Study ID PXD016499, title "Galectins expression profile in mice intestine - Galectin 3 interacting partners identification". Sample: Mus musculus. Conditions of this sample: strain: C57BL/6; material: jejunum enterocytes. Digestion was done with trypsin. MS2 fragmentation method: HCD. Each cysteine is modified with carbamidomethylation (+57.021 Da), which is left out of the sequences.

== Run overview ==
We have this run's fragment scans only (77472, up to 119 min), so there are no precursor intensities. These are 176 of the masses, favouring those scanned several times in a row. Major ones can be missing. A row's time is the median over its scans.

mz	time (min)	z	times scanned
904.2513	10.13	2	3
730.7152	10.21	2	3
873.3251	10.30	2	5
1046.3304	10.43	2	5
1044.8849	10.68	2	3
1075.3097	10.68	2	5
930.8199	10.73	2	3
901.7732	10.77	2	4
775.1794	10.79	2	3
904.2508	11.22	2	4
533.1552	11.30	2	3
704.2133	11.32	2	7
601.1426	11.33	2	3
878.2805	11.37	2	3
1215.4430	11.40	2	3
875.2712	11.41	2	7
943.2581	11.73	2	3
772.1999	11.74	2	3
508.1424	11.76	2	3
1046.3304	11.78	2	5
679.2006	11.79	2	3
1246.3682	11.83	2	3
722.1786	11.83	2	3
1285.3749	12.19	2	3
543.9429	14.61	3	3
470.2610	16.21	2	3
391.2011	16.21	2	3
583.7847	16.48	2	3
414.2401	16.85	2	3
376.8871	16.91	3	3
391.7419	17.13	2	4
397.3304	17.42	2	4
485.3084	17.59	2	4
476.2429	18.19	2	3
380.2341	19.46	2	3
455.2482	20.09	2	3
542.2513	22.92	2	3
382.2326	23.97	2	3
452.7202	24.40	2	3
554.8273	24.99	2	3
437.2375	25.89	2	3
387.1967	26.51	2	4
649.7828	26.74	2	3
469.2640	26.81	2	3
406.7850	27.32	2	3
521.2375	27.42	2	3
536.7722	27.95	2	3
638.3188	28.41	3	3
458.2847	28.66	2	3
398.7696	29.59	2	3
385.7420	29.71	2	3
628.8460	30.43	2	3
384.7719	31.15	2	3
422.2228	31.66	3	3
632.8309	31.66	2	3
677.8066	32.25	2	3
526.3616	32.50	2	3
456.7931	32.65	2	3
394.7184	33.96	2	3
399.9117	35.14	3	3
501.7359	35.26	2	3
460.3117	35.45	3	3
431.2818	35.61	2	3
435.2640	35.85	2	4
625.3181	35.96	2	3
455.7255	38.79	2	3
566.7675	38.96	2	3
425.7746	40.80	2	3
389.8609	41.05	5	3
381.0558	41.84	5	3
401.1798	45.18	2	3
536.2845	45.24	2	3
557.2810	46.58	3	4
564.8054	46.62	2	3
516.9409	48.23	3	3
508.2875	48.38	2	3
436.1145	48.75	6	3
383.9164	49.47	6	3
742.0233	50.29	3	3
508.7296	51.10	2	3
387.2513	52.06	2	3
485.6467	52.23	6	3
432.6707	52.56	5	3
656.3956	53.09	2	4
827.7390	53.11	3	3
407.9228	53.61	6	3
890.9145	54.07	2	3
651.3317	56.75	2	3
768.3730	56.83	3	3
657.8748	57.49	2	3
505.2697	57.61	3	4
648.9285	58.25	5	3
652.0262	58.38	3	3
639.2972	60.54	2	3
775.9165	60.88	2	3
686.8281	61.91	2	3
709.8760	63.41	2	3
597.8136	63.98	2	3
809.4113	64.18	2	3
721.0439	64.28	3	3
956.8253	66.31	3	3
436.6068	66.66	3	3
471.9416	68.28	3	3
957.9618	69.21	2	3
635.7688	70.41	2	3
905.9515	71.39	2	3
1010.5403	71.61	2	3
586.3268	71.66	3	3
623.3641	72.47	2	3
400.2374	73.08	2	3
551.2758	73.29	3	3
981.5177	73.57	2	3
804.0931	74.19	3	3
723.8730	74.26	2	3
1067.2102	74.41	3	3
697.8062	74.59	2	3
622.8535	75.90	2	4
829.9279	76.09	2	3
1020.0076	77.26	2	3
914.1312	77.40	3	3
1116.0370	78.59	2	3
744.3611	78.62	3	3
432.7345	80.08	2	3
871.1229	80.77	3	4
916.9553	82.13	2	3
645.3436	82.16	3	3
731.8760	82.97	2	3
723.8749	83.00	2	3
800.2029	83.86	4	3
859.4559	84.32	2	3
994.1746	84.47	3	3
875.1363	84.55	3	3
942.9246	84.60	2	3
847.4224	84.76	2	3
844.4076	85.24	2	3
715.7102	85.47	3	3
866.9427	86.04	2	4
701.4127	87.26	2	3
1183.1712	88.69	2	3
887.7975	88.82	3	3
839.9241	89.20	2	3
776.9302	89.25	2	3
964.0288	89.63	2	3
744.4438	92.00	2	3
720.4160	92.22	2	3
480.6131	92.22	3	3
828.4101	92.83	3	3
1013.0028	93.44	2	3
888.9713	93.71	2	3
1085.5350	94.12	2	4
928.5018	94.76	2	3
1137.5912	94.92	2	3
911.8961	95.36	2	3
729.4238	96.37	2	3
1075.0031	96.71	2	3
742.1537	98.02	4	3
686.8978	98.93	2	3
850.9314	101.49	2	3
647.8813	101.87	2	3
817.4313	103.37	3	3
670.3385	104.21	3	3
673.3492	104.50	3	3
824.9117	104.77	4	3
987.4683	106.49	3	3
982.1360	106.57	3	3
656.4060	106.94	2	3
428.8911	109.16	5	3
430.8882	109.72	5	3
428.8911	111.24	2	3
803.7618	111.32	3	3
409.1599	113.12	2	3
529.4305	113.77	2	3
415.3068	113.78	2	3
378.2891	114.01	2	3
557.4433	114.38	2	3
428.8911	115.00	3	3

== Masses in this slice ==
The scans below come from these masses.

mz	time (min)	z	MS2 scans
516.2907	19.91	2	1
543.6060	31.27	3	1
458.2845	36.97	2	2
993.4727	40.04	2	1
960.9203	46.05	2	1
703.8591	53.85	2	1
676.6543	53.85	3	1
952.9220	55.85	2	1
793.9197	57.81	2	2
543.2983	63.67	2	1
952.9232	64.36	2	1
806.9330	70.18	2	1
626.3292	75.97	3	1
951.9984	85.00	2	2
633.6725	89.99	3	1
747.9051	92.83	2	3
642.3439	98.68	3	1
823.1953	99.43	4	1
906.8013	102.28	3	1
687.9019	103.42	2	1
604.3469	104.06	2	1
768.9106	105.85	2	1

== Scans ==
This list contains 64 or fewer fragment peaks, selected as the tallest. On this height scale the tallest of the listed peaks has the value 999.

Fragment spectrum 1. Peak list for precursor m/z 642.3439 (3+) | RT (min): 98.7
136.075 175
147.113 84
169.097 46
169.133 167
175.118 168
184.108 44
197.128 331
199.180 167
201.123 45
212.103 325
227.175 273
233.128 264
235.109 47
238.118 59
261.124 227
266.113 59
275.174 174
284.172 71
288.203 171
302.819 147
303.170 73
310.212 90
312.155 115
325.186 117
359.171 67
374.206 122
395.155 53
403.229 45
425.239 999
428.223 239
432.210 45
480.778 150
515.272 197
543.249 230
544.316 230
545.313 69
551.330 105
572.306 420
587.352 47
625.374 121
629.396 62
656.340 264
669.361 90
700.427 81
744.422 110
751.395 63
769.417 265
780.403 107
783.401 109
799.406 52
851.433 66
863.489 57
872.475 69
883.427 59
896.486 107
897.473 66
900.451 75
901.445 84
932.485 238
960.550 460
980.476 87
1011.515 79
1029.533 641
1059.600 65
What each peak is: y1 +K 147.113, y2 +H 284.172, y4 +GS 428.223, y5 +D 543.249, y6 +I 656.340, y7 +L 769.417, y8 +Y 932.485, y9 +P 1029.533, y9^2 515.272, b2 +(+26)-LG 197.128, b3 +L 310.212, b4 +D 425.239, b5 +F 572.306, b6 +P 669.361, b7 +N 783.401, b8 +L 896.486, y9-H2O 1011.515, y14-H2O^2 799.406, a2 169.133, int(PN-CO) 184.108, int(LI-CO) 199.180, int(PN) 212.103, int(LI) 227.175, int(PY-CO) 233.128, int(PY) 261.124, int(PNL) 325.186, int(FPN) 359.171, int(LPY) 374.206, immonium Y 136.075
Candidate: (+26)-LGLDFPNLPYLIDGSHK (confidence 90%)

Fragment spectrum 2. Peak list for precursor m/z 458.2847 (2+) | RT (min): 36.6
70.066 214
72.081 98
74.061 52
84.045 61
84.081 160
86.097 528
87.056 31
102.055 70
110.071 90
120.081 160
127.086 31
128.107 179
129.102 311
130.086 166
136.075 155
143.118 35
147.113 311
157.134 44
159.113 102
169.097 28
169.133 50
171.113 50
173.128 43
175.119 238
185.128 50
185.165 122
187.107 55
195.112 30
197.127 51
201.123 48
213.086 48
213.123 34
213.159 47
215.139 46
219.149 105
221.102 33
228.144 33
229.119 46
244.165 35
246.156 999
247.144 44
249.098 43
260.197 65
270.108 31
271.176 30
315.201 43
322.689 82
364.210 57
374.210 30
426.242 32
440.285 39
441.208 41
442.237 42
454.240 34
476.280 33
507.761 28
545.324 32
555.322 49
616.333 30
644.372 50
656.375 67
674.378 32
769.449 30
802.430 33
What each peak is: y1 +K 147.113, y2 +L 260.197, b4 442.237, b5 +L 555.322, b6 +T 656.375, b7 +L 769.449, y1-H2O 129.102, y1-NH3 130.086, immonium T 74.061, immonium K-NH3 84.081, immonium L/I 86.097
Candidate: GRDLLTLK (confidence 55%)

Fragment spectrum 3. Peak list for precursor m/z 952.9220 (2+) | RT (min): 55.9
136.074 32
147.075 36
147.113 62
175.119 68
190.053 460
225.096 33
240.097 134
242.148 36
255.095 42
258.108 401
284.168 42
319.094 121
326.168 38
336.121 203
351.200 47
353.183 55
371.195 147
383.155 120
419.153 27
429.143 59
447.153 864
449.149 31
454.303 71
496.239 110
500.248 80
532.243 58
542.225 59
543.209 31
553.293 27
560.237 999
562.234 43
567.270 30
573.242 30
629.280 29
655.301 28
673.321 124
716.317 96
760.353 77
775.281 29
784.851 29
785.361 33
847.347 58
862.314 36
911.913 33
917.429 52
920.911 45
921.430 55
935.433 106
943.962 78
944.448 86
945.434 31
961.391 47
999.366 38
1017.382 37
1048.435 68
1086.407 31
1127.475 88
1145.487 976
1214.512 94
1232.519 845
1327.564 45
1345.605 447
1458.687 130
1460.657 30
What each peak is: y1 +K 147.113, y2 +H 284.168, y4 +ES 500.248, y6 +SE 716.317, y9 +SNM 1048.435, y10 +P 1145.487, y10^2 573.242, y11 +S 1232.519, y12 +L 1345.605, y13 +L 1458.687, b1 +(ac)-M(ox) 190.053, b2 +E 319.094, b3 +Q 447.153, b4 +L 560.237, b5 +L 673.321, b6 +S 760.353, b8 +PS 944.448, y10-H2O 1127.475, y11-H2O 1214.512, y14-NH3^2 785.361, b2-CH4SO 255.095, b3-CH4SO 383.155, b3-H2O 429.143, b4-CH4SO 496.239, b4-H2O 542.225, b4-NH3 543.209, a3 419.153, a4 532.243, int(SH) 225.096, int(EQ-H2O) 240.097, int(QL) 242.148, int(EQ) 258.108
Candidate: (ac)-M(ox)EQLLSPSNMSEESHK (confidence 99%)

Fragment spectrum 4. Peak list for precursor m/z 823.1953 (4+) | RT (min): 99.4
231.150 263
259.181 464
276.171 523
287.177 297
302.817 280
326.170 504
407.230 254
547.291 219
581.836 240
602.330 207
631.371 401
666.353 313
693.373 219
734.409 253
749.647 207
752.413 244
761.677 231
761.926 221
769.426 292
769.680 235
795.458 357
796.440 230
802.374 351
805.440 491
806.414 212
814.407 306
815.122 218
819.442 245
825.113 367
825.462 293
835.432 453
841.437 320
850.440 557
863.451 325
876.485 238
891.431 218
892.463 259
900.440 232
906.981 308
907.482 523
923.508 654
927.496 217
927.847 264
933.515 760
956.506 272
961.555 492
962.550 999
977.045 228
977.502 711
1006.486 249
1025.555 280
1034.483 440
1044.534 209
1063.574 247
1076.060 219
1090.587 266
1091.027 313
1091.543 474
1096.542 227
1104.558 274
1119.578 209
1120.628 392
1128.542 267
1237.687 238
What each peak is: none
Candidate: unassigned

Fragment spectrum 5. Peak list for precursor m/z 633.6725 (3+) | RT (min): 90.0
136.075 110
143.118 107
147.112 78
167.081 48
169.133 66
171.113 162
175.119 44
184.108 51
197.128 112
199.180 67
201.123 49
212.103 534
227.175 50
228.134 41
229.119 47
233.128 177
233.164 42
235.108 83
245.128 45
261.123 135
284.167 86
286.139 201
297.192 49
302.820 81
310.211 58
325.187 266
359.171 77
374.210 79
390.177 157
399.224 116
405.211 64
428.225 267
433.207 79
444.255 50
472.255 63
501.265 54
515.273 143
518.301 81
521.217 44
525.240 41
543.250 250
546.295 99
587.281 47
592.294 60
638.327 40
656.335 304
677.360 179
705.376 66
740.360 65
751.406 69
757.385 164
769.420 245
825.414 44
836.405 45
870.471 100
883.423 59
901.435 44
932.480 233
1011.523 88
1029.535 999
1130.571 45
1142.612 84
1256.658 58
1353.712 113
Against scan 1, the neutral mass is about 26.01 Da lighter. Shared peaks include that scan's y2, y4, y5, y6, y7, y8, y9 and y9^2. Moved by the same mass: that scan's b2 to 171.113, b4 to 399.224, b5 to 546.295, b7 to 757.385, b8 to 870.471.
What each peak is: y1 +K 147.112, y2 +H 284.167, y4 +GS 428.225, y5 +D 543.250, y6 +I 656.335, y7 +L 769.420, y8 +Y 932.480, y9 +P 1029.535, y9^2 515.273, y10 +L 1142.612, y11 +N 1256.658, y12 +P 1353.712, y12^2 677.360, b2 +LG 171.113, b4 +LD 399.224, b5 +F 546.295, b7 +PN 757.385, b8 +L 870.471, y5-H2O 525.240, y6-H2O 638.327, y7-H2O 751.406, y9-H2O 1011.523, b7-NH3 740.360, a2 143.118, int(PN-CO) 184.108, int(LI-CO) 199.180, int(LD-CO) 201.123, int(PN) 212.103, int(LI) 227.175, int(NL) 228.134, int(LD) 229.119, int(PY-CO) 233.128, int(FP) 245.128, int(PY) 261.123, int(GLD) 286.139, int(PNL) 325.187, int(FPN) 359.171, int(GLDF) 433.207, int(FPNL) 472.255, immonium Y 136.075
Candidate: LGLDFPNLPYLIDGSHK (confidence 99%)

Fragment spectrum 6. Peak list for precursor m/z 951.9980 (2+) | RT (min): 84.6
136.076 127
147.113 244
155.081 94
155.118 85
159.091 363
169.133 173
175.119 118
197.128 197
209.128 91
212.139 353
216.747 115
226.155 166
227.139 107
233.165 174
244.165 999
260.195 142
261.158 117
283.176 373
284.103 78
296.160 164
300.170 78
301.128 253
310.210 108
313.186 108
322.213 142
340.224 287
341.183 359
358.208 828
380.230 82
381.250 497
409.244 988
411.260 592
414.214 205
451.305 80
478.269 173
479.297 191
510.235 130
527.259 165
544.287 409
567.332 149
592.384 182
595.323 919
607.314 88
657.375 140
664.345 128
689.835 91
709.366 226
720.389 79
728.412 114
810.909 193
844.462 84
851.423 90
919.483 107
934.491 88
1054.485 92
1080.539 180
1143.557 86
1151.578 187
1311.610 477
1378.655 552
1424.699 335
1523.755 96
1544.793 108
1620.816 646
What each peak is: y1 +K 147.113, y2 +I 260.195, y4 +SM 478.269, y5 +E 607.314, y6 +L 720.389, y9 +TQM 1080.539, y10 +A 1151.578, y11 +C 1311.610, y12 +I 1424.699, y13 +V 1523.755, y14 +P 1620.816, y14^2 810.909, b2 +(+26)-AG 155.081, b3 +K 283.176, b4 +P 380.230, b5 +V 479.297, b6 +I 592.384, a5 451.305, int(PVI) 310.210
Candidate: (+26)-AGKPVICATQMLESMIK (confidence 85%)

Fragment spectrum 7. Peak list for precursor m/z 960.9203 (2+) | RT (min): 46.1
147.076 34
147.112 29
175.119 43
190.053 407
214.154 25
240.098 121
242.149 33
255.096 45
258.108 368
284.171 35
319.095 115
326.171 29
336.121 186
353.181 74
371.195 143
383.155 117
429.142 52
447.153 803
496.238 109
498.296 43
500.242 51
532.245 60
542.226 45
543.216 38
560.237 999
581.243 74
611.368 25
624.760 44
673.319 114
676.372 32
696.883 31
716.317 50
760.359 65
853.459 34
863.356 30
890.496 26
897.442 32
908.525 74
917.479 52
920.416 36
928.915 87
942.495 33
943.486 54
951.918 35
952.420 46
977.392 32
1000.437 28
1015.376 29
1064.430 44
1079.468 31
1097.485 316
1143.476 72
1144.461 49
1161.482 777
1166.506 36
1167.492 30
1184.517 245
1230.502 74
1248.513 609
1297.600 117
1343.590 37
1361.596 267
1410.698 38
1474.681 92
Relative to scan 3, this peptide measures about 16.00 Da heavier. The peaks in common include scan 3's b3, b4, b5, b6, y1, y2, y4 and y6. Shifted by that mass, divided by the ion's charge: scan 3's y9 to 1064.430, y10 to 1161.482, y10^2 to 581.243, y11 to 1248.513, y12 to 1361.596.
What each peak is: y1 +K 147.112, y2 +H 284.171, y4 +ES 500.242, y6 +SE 716.317, y7 +M(ox) 863.356, y8 +N 977.392, y9 +S 1064.430, y10 +P 1161.482, y10^2 581.243, y11 +S 1248.513, y11^2 624.760, y12 +L 1361.596, y13 +L 1474.681, b1 +(ac)-M(ox) 190.053, b2 +E 319.095, b3 +Q 447.153, b4 +L 560.237, b5 +L 673.319, b6 +S 760.359, y9-CH4SO 1000.437, y10-CH4SO 1097.485, y10-H2O 1143.476, y10-NH3 1144.461, y11-CH4SO 1184.517, y11-H2O 1230.502, y12-CH4SO 1297.600, y12-H2O 1343.590, b2-CH4SO 255.096, b3-CH4SO 383.155, b3-H2O 429.142, b4-CH4SO 496.238, b4-H2O 542.226, b4-NH3 543.216, a4 532.245, parent-CH4SO^2 928.915, parent-H2O^2 951.918, int(QL-CO) 214.154, int(EQ-H2O) 240.098, int(QL) 242.149, int(EQ) 258.108, int(EQL-H2O) 353.181, int(EQL) 371.195, parent-H2O^2+i 952.420
Candidate: (ac)-M(ox)EQLLSPSNM(ox)SEESHK (confidence 99%)

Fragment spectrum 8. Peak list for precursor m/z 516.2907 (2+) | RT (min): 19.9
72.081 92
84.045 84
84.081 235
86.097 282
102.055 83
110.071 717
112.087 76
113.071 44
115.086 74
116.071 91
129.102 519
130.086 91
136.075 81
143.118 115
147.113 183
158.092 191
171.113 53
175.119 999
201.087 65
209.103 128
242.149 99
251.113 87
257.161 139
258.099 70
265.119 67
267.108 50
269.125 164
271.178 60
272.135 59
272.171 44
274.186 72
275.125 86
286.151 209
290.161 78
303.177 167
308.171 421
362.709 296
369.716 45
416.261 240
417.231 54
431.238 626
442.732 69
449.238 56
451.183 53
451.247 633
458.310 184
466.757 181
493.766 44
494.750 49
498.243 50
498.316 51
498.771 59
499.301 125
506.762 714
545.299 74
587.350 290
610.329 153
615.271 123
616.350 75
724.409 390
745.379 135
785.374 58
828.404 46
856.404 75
What each peak is: y1 +R 175.119, y4 +GLI 458.310, y5 +E 587.350, y6 +H 724.409, y6^2 362.709, y7^2 +H 431.238, y8^2 +A 466.757, b2 +VA 171.113, b3 +H 308.171, y1-NH3 158.092, y2-NH3 271.178, b3-H2O 290.161, a2 143.118, int(AH) 209.103, int(HE) 267.108, int(HH) 275.125, immonium V 72.081, immonium E-H2O 84.045, immonium L/I 86.097, immonium E 102.055, immonium H 110.071, immonium R-NH3 112.087
Candidate: VAHHEGLIR (confidence 95%)

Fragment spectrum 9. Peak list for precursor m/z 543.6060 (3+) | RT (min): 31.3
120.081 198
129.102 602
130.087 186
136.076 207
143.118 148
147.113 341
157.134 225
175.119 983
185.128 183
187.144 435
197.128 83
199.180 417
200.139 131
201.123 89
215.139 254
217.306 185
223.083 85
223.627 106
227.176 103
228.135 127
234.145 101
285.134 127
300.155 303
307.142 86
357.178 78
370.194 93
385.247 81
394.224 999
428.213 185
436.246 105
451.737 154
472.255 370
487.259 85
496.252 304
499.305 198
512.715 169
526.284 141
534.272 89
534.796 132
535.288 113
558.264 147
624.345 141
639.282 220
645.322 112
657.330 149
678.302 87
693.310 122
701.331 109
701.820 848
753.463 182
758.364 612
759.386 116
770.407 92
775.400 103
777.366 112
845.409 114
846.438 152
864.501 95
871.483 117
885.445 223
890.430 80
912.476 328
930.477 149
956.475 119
What each peak is: y1 +R 175.119, y4 +SFS 496.252, y5 +K 624.345, y6^2 +D 370.194, y11^2 701.820, y12^2 +I 758.364, b2 +II 227.176, b7 890.430, y11-NH3^2 693.310, b4-NH3 487.259, a2 199.180, immonium F 120.081, immonium Y 136.076
Candidate: IINYRDDDKSFSR (confidence 99%)

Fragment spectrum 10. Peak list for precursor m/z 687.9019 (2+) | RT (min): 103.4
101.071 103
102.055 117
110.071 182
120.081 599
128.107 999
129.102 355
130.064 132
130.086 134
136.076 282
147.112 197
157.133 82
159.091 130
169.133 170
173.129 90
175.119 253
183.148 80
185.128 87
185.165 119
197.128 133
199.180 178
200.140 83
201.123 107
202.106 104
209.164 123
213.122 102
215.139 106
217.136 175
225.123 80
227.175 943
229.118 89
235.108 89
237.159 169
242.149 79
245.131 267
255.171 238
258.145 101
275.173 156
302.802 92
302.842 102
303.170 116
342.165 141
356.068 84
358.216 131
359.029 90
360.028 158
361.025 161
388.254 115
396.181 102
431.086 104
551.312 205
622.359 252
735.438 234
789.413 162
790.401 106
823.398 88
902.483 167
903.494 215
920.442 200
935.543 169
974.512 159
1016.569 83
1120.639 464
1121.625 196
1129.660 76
What each peak is: y1 +K 147.112, y2 +Q 275.173, y3 +L 388.254, y4 +Y 551.312, y5 +A 622.359, y6 +I 735.438, y8 +SI 935.543, y10 +GQ 1120.639, b2 +(ac)-LV 255.171, y1-H2O 129.102, y1-NH3 130.086, y2-NH3 258.145, b2-H2O 237.159, a1 128.107, a2 227.175, int(IA-CO) 157.133, int(SI-CO) 173.129, int(IA) 185.128, int(SI) 201.123, int(AY) 235.108, int(LQ) 242.149, immonium Q 101.071, immonium Y 136.076
Candidate: (ac)-LVGQSIIAYLQK (confidence 75%)

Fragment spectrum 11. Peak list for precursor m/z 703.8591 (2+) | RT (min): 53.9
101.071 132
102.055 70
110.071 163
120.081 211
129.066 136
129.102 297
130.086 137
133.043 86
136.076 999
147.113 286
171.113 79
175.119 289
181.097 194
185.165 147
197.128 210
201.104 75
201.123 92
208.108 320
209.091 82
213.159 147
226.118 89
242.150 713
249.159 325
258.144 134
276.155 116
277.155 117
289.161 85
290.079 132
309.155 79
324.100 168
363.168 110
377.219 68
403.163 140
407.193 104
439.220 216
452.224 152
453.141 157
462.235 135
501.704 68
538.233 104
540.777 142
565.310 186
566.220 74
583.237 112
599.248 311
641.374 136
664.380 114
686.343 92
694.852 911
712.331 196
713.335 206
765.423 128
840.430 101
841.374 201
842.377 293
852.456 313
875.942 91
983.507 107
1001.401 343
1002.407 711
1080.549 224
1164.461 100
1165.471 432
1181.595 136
What each peak is: y1 +R 175.119, y2 +N 289.161, y3 +Y 452.224, y4 +L 565.310, y5 +V 664.380, y6 +T 765.423, y7 +S 852.456, y9 +PM 1080.549, y9^2 540.777, y10 +T 1181.595, b2 +QP 226.118, b2-H2O 208.108, b2-NH3 209.091, b3-H2O 309.155, b4-NH3 407.193, b5-NH3 538.233, a1 101.071, parent-H2O^2 694.852, immonium Y 136.076
Candidate: QPTPMSTVLYNR (confidence 99%)
Apparently also in the isolation window: GALYCELCYEK/2 at m/z 703.31, with b2 129.066, y1 147.113, b3 242.150, y2 276.155, y3 439.220, y4 599.248, y5 712.331, y6 841.374, y7 1001.401, y8 1164.461

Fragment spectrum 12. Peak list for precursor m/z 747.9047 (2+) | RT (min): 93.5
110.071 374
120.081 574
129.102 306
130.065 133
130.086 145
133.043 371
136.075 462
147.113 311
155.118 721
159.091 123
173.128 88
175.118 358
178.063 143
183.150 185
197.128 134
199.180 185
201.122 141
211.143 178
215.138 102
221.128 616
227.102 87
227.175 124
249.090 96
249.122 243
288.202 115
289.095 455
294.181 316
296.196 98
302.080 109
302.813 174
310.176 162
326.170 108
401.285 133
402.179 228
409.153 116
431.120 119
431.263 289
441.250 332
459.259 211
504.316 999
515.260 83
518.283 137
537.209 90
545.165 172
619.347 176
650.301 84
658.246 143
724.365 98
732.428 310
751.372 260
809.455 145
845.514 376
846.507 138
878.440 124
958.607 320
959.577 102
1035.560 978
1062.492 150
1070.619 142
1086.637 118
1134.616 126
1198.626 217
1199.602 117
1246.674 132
What each peak is: y1 +K 147.113, y2 +F 294.181, y4 +PI 504.316, y5 +D 619.347, y6 +L 732.428, y7 +I 845.514, y8 +L 958.607, y9 +Q 1086.637, y10 +C 1246.674, b2 +TF 249.122, b3 +C 409.153, b4 +Q 537.209, b5 +L 650.301, y1-H2O 129.102, y1-NH3 130.086, a2 221.128, int(LDP) 326.170, int(CQL) 402.179, int(CQLI) 515.260, immonium F 120.081, immonium C(cam) 133.043
Candidate: TFCQLILDPIFK (confidence 99%)

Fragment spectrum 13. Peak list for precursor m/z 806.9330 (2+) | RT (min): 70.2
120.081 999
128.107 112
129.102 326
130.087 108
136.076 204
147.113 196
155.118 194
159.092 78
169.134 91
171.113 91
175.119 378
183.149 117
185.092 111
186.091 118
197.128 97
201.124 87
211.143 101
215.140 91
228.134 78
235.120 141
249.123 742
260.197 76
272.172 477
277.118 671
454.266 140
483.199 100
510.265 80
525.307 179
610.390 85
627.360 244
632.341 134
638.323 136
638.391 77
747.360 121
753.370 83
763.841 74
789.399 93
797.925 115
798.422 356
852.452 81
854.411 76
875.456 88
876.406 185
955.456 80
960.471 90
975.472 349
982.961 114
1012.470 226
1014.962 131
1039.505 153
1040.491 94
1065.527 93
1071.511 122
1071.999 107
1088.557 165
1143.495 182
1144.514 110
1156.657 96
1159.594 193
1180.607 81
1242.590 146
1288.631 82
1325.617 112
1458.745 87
What each peak is: y1 +R 175.119, y5 632.341, y6 +D 747.360, y7 +E 876.406, y8 +V 975.472, y9 +I 1088.557, y10 +A 1159.594, y11 +E 1288.631, y13 +GL 1458.745, b1 +(+26)-K 155.118, b4 +GLE 454.266, b5 +A 525.307, b6 +I 638.391, a6 610.390, parent-H2O^2 797.925, parent-NH3^2 798.422
Candidate: (+26)-KGLEAIVEDEVTQR (confidence 80%)

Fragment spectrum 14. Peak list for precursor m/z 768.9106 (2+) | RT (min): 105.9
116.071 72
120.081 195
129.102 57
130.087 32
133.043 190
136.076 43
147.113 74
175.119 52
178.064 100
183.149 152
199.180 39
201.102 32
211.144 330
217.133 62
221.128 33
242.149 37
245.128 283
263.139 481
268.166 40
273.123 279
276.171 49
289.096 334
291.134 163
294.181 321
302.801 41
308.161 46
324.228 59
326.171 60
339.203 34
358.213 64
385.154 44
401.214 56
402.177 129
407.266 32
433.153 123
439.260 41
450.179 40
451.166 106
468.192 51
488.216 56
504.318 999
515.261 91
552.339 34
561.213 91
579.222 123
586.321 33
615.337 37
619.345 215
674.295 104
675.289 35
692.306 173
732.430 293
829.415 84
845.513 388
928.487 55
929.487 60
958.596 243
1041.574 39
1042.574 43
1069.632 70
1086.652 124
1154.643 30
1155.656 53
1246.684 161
Compared with scan 12, this peptide measures about 42.01 Da heavier. Shared peaks include scan 12's y2, y4, y5, y6, y7, y8, y9 and y10. Moved by the same mass: that scan's b2 to 291.134, b3 to 451.166, b4 to 579.222, b5 to 692.306.
What each peak is: y1 +K 147.113, y2 +F 294.181, y3 +I 407.266, y4 +P 504.318, y5 +D 619.345, y6 +L 732.430, y7 +I 845.513, y8 +L 958.596, y9 +Q 1086.652, y10 +C 1246.684, b2 +(ac)-TF 291.134, b3 +C 451.166, b4 +Q 579.222, b5 +L 692.306, y1-H2O 129.102, y1-NH3 130.087, y2-H2O 276.171, y9-NH3 1069.632, y10-NH3^2 615.337, b2-H2O 273.123, b3-H2O 433.153, b4-H2O 561.213, b5-H2O 674.295, a1 116.071, a2 263.139, int(PI-CO) 183.149, int(PI) 211.144, int(QL) 242.149, int(CQ) 289.096, int(LDP) 326.171, int(PIF) 358.213, int(CQL) 402.177, int(CQLI) 515.261, immonium F 120.081, immonium C(cam) 133.043
Candidate: (ac)-TFCQLILDPIFK (confidence 75%)

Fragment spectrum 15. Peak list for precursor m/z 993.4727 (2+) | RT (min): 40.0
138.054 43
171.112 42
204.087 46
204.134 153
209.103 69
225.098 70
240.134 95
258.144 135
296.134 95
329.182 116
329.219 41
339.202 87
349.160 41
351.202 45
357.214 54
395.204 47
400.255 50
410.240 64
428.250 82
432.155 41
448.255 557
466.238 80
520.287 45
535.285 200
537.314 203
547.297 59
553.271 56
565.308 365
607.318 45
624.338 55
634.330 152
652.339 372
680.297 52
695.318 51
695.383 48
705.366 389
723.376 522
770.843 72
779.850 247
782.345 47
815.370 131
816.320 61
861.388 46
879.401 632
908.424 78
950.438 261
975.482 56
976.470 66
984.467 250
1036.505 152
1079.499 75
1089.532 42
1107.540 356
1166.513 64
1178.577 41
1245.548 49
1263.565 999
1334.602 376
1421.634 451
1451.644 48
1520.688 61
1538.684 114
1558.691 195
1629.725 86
What each peak is: y2 +GK 204.134, y3 +F 351.202, y4 +P 448.255, y5 +S 535.285, y6 +C 695.318, y7 +S 782.345, y8 +P 879.401, y9 +A 950.438, y11 +SE 1166.513, y12 +P 1263.565, y13 +A 1334.602, y14 +S 1421.634, y15 +H 1558.691, y15^2 779.850, y16 +A 1629.725, y16^2 815.370, y18^2 +SV 908.424, b2 +VA 171.112, b3 +S 258.144, b4 +V 357.214, b5 +A 428.250, b6 +H 565.308, b7 +S 652.339, b8 +A 723.376, b11 +PSE 1036.505, b12 +A 1107.540, b15 +PSC 1451.644, b16 +S 1538.684, y8-H2O 861.388, y12-H2O 1245.548, y15-H2O^2 770.843, b3-H2O 240.134, b4-H2O 339.202, b5-H2O 410.240, b6-H2O 547.297, b7-H2O 634.330, b8-H2O 705.366, b12-H2O 1089.532, b16-H2O 1520.688, a4 329.219, a5 400.255, a6 537.314, a8 695.383, parent-H2O^2 984.467, int(AH) 209.103, int(HS) 225.098, int(AHS) 296.134, int(ASVA) 329.182, int(SVAH) 395.204, int(PSCS) 432.155
Candidate: VASVAHSAPSEAPSCSPFGK (confidence 99%)

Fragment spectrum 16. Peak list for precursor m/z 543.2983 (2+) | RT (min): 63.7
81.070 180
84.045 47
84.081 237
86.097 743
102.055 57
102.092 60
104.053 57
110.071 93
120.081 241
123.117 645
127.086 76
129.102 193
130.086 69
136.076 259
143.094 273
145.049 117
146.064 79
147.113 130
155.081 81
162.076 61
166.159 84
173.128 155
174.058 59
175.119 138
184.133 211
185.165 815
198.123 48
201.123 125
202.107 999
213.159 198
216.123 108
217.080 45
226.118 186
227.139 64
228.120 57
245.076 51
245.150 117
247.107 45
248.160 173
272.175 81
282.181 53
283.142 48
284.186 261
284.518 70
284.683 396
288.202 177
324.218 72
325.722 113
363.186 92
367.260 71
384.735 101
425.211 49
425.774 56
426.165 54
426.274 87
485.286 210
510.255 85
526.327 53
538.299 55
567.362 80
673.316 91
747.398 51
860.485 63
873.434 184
What each peak is: y1 +K 147.113, y2 +T 248.160, y3 +D 363.186, y4 +F 510.255, y5 +Y 673.316, y7 +SL 873.434, b2 +LV 213.159, y1-H2O 129.102, y1-NH3 130.086, b3-H2O 282.181, a2 185.165, int(YFD) 426.165, immonium K-NH3 84.081, immonium L/I 86.097, immonium F 120.081, immonium Y 136.076
Candidate: LVSLYFDTK (confidence 99%)

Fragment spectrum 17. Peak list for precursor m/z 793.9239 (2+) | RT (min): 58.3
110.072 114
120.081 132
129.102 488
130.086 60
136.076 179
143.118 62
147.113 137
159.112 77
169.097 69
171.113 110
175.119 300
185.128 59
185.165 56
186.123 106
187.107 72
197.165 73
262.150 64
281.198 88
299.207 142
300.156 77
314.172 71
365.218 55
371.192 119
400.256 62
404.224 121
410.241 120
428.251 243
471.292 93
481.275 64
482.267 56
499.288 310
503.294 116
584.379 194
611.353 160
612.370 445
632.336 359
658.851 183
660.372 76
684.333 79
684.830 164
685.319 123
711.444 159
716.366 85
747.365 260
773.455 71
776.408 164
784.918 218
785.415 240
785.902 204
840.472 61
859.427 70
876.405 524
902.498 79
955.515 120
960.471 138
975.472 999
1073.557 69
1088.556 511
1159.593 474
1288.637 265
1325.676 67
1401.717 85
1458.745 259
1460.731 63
What each peak is: y1 +R 175.119, y3 +TQ 404.224, y4 +V 503.294, y5 +E 632.336, y6 +D 747.365, y7 +E 876.405, y8 +V 975.472, y9 +I 1088.556, y10 +A 1159.593, y11 +E 1288.637, y12 +L 1401.717, y13 +G 1458.745, b2 +KG 186.123, b3 +L 299.207, b4 +E 428.251, b5 +A 499.288, b6 +I 612.370, b7 +V 711.444, b9 +ED 955.515, b2-NH3 169.097, b3-H2O 281.198, b4-H2O 410.241, b5-H2O 481.275, a4 400.256, a5 471.292, a6 584.379, parent-H2O^2 784.918, parent-NH3^2 785.415, int(GL-CO) 143.118, int(GL) 171.113, int(AI) 185.128, int(GLE) 300.156, int(LEA) 314.172, int(GLEA) 371.192
Candidate: KGLEAIVEDEVTQR (confidence 99%)

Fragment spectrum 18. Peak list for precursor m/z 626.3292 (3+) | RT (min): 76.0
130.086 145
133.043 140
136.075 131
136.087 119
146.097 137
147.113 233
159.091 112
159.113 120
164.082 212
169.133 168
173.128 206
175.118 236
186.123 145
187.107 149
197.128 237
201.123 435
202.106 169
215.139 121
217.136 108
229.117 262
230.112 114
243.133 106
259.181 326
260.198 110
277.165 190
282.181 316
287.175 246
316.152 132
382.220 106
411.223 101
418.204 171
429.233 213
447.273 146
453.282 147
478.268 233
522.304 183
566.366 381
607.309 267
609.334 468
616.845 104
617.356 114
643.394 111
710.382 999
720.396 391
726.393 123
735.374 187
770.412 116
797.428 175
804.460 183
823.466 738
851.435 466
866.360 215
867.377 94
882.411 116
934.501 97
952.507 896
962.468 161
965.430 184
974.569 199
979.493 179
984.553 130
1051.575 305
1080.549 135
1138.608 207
Relative to scan 6, the neutral mass is about 26.02 Da lighter. The peaks in common include that scan's y1, y2, y4, y5, y6 and y9. Moved by the same mass: scan 6's b5 to 453.282, b6 to 566.366.
What each peak is: y1 +K 147.113, y2 +I 260.198, y4 +SM 478.268, y5 +E 607.309, y6 +L 720.396, y7 +M 851.435, y8 +Q 979.493, y9 +T 1080.549, b5 453.282, b6 +I 566.366, b7 +C 726.393, b8 +A 797.428, y1-NH3 130.086, y8-NH3 962.468, immonium C(cam) 133.043
Candidate: AGKPVICATQMLESMIK (confidence 99%)
Apparently also in the isolation window: LSVELTSSLFR/2 at m/z 626.35, with y1 175.118, b2 201.123, b4 429.233, y4 522.304, y5 609.334, y6 710.382, y7 823.466, y8 952.507, y9 1051.575, y10 1138.608

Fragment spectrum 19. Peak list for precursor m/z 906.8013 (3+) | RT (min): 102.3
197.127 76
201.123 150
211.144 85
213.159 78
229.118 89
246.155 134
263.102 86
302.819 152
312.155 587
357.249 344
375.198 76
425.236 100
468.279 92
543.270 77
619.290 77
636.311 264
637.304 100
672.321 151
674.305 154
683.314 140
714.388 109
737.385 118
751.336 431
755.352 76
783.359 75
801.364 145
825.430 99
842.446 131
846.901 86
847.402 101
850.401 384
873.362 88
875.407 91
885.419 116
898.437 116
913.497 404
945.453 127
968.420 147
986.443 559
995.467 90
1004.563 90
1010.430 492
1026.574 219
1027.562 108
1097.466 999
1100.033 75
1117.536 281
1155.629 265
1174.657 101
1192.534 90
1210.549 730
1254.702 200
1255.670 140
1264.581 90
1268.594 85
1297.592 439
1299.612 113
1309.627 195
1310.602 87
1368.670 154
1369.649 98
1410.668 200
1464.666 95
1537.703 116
What each peak is: y3 +PLK 357.249, y7 842.446, y8 +A 913.497, y9 +L 1026.574, y10 +E 1155.629, y11 +V 1254.702, b2 +LP 211.144, b6 737.385, b11 1264.581, b12^2 +T 683.314, b15^2 +VVE 846.901, y4-H2O 468.279, y7-NH3 825.430, b10-H2O 1117.536, b12-H2O^2 674.305, b15^2+i 847.402
Candidate: LPKPWDPDDAETVVELAQDLEPLK (confidence 90%)

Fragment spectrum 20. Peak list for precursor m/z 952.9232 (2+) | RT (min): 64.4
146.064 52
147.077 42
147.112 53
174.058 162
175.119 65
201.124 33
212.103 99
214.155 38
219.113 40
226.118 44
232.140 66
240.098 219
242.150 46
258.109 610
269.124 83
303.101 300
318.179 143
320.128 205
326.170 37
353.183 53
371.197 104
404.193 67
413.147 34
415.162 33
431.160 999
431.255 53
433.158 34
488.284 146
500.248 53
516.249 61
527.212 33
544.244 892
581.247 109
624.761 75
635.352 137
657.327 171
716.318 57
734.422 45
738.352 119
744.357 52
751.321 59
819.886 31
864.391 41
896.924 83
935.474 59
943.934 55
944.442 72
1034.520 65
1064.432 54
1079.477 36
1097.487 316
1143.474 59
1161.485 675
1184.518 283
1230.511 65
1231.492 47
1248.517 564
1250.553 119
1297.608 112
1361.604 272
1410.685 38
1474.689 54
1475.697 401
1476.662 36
Same precursor as scan 3, but 9 min later. A modification may sit on another residue here, which would move the fragments between the two sites. Recurring here: that scan's y1, y4 and y6.
What each peak is: y1 +K 147.112, y4 +ESH 500.248, y6 +SE 716.318, y9 +SNM(ox) 1064.432, y10 +P 1161.485, y10^2 581.247, y11 +S 1248.517, y11^2 624.761, y12 +L 1361.604, y13 +L 1474.689, b1 +(ac)-M 174.058, b2 +E 303.101, b3 +Q 431.160, b4 +L 544.244, b5 +L 657.327, b6 +S 744.357, y10-CH4SO 1097.487, y10-H2O 1143.474, y11-CH4SO 1184.518, y11-H2O 1230.511, y11-NH3 1231.492, y12-CH4SO 1297.608, y13-CH4SO 1410.685, b3-H2O 413.147, b4-NH3 527.212, a1 146.064, a4 516.249, int(LS) 201.124, int(QL-CO) 214.155, int(EQ-H2O) 240.098, int(QL) 242.150, int(EQ) 258.109, int(SEES) 433.158
Candidate: (ac)-MEQLLSPSNM(ox)SEESHK (confidence 99%)

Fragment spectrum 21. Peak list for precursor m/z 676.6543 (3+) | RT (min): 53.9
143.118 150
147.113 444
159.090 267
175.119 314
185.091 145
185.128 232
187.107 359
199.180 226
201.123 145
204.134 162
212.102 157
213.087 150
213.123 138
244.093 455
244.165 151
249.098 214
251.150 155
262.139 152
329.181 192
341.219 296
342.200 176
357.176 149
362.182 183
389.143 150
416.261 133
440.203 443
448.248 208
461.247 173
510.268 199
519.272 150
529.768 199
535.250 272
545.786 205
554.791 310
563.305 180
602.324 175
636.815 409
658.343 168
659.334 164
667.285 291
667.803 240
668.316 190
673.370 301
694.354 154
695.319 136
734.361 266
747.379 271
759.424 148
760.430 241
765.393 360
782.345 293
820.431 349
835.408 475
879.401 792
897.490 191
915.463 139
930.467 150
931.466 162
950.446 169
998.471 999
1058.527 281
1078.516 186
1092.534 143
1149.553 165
Relative to scan 15, the neutral mass is about 42.01 Da heavier. Shared peaks include that scan's y2, y4, y6, y7, y8 and y9. Shifted by that mass: that scan's b2 to 213.123, b7 to 694.354, b8 to 765.393, b11 to 1078.516, b12 to 1149.553.
What each peak is: y1 +K 147.113, y2 +G 204.134, y4 +PF 448.248, y6 +CS 695.319, y7 +S 782.345, y8 +P 879.401, y8^2 440.203, y9 +A 950.446, y13^2 667.803, b2 +(ac)-VA 213.123, b7 694.354, b8 +A 765.393, b11 +PSE 1078.516, b12 +A 1149.553, y2-NH3 187.107, b8-H2O 747.379, b10-H2O 931.466, a2 185.128, int(ASVA) 329.181
Candidate: (ac)-VASVAHSAPSEAPSCSPFGK (confidence 80%)

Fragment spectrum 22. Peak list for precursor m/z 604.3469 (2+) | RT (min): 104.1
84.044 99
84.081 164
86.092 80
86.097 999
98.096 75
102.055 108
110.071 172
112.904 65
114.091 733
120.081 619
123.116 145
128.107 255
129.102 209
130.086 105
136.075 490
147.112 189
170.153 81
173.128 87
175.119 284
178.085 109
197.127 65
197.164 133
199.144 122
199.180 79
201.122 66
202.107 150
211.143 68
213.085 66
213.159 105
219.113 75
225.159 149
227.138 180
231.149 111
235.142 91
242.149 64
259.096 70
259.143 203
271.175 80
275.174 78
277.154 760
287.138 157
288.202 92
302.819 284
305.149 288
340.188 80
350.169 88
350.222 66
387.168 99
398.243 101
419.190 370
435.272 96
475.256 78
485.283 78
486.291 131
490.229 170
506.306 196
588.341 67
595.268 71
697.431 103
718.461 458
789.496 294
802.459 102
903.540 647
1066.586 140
What each peak is: y1 +R 175.119, y2 +I 288.202, y3 +F 435.272, y4 +A 506.306, y6 +LV 718.461, y7 +A 789.496, y8 +N 903.540, b2 +(ac)-VY 305.149, b3 +N 419.190, b4 +A 490.229, y2-NH3 271.175, b2-H2O 287.138, a1 114.091, a2 277.154, int(LV) 213.159, int(AF) 219.113, immonium L/I 86.097, immonium F 120.081, immonium Y 136.075
Candidate: (ac)-VYNALVAFIR (confidence 90%)

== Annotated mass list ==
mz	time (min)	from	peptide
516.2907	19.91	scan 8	VAHHEGLIR
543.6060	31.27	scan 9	IINYRDDDKSFSR
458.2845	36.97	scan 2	GRDLLTLK (uncertain)
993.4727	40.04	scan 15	VASVAHSAPSEAPSCSPFGK
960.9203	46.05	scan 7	(ac)-M(ox)EQLLSPSNM(ox)SEESHK
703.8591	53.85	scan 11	QPTPMSTVLYNR
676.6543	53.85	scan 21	(ac)-VASVAHSAPSEAPSCSPFGK (uncertain)
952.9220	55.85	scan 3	(ac)-M(ox)EQLLSPSNMSEESHK
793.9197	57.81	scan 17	KGLEAIVEDEVTQR
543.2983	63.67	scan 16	LVSLYFDTK
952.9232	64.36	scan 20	(ac)-MEQLLSPSNM(ox)SEESHK
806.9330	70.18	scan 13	(+26)-KGLEAIVEDEVTQR (uncertain)
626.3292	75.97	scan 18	AGKPVICATQMLESMIK
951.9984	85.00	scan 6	(+26)-AGKPVICATQMLESMIK
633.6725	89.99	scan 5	LGLDFPNLPYLIDGSHK
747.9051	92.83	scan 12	TFCQLILDPIFK
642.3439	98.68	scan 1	(+26)-LGLDFPNLPYLIDGSHK
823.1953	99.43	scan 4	no label
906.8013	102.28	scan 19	LPKPWDPDDAETVVELAQDLEPLK
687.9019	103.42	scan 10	(ac)-LVGQSIIAYLQK (uncertain)
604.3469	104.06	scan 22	(ac)-VYNALVAFIR
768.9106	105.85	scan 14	(ac)-TFCQLILDPIFK (uncertain)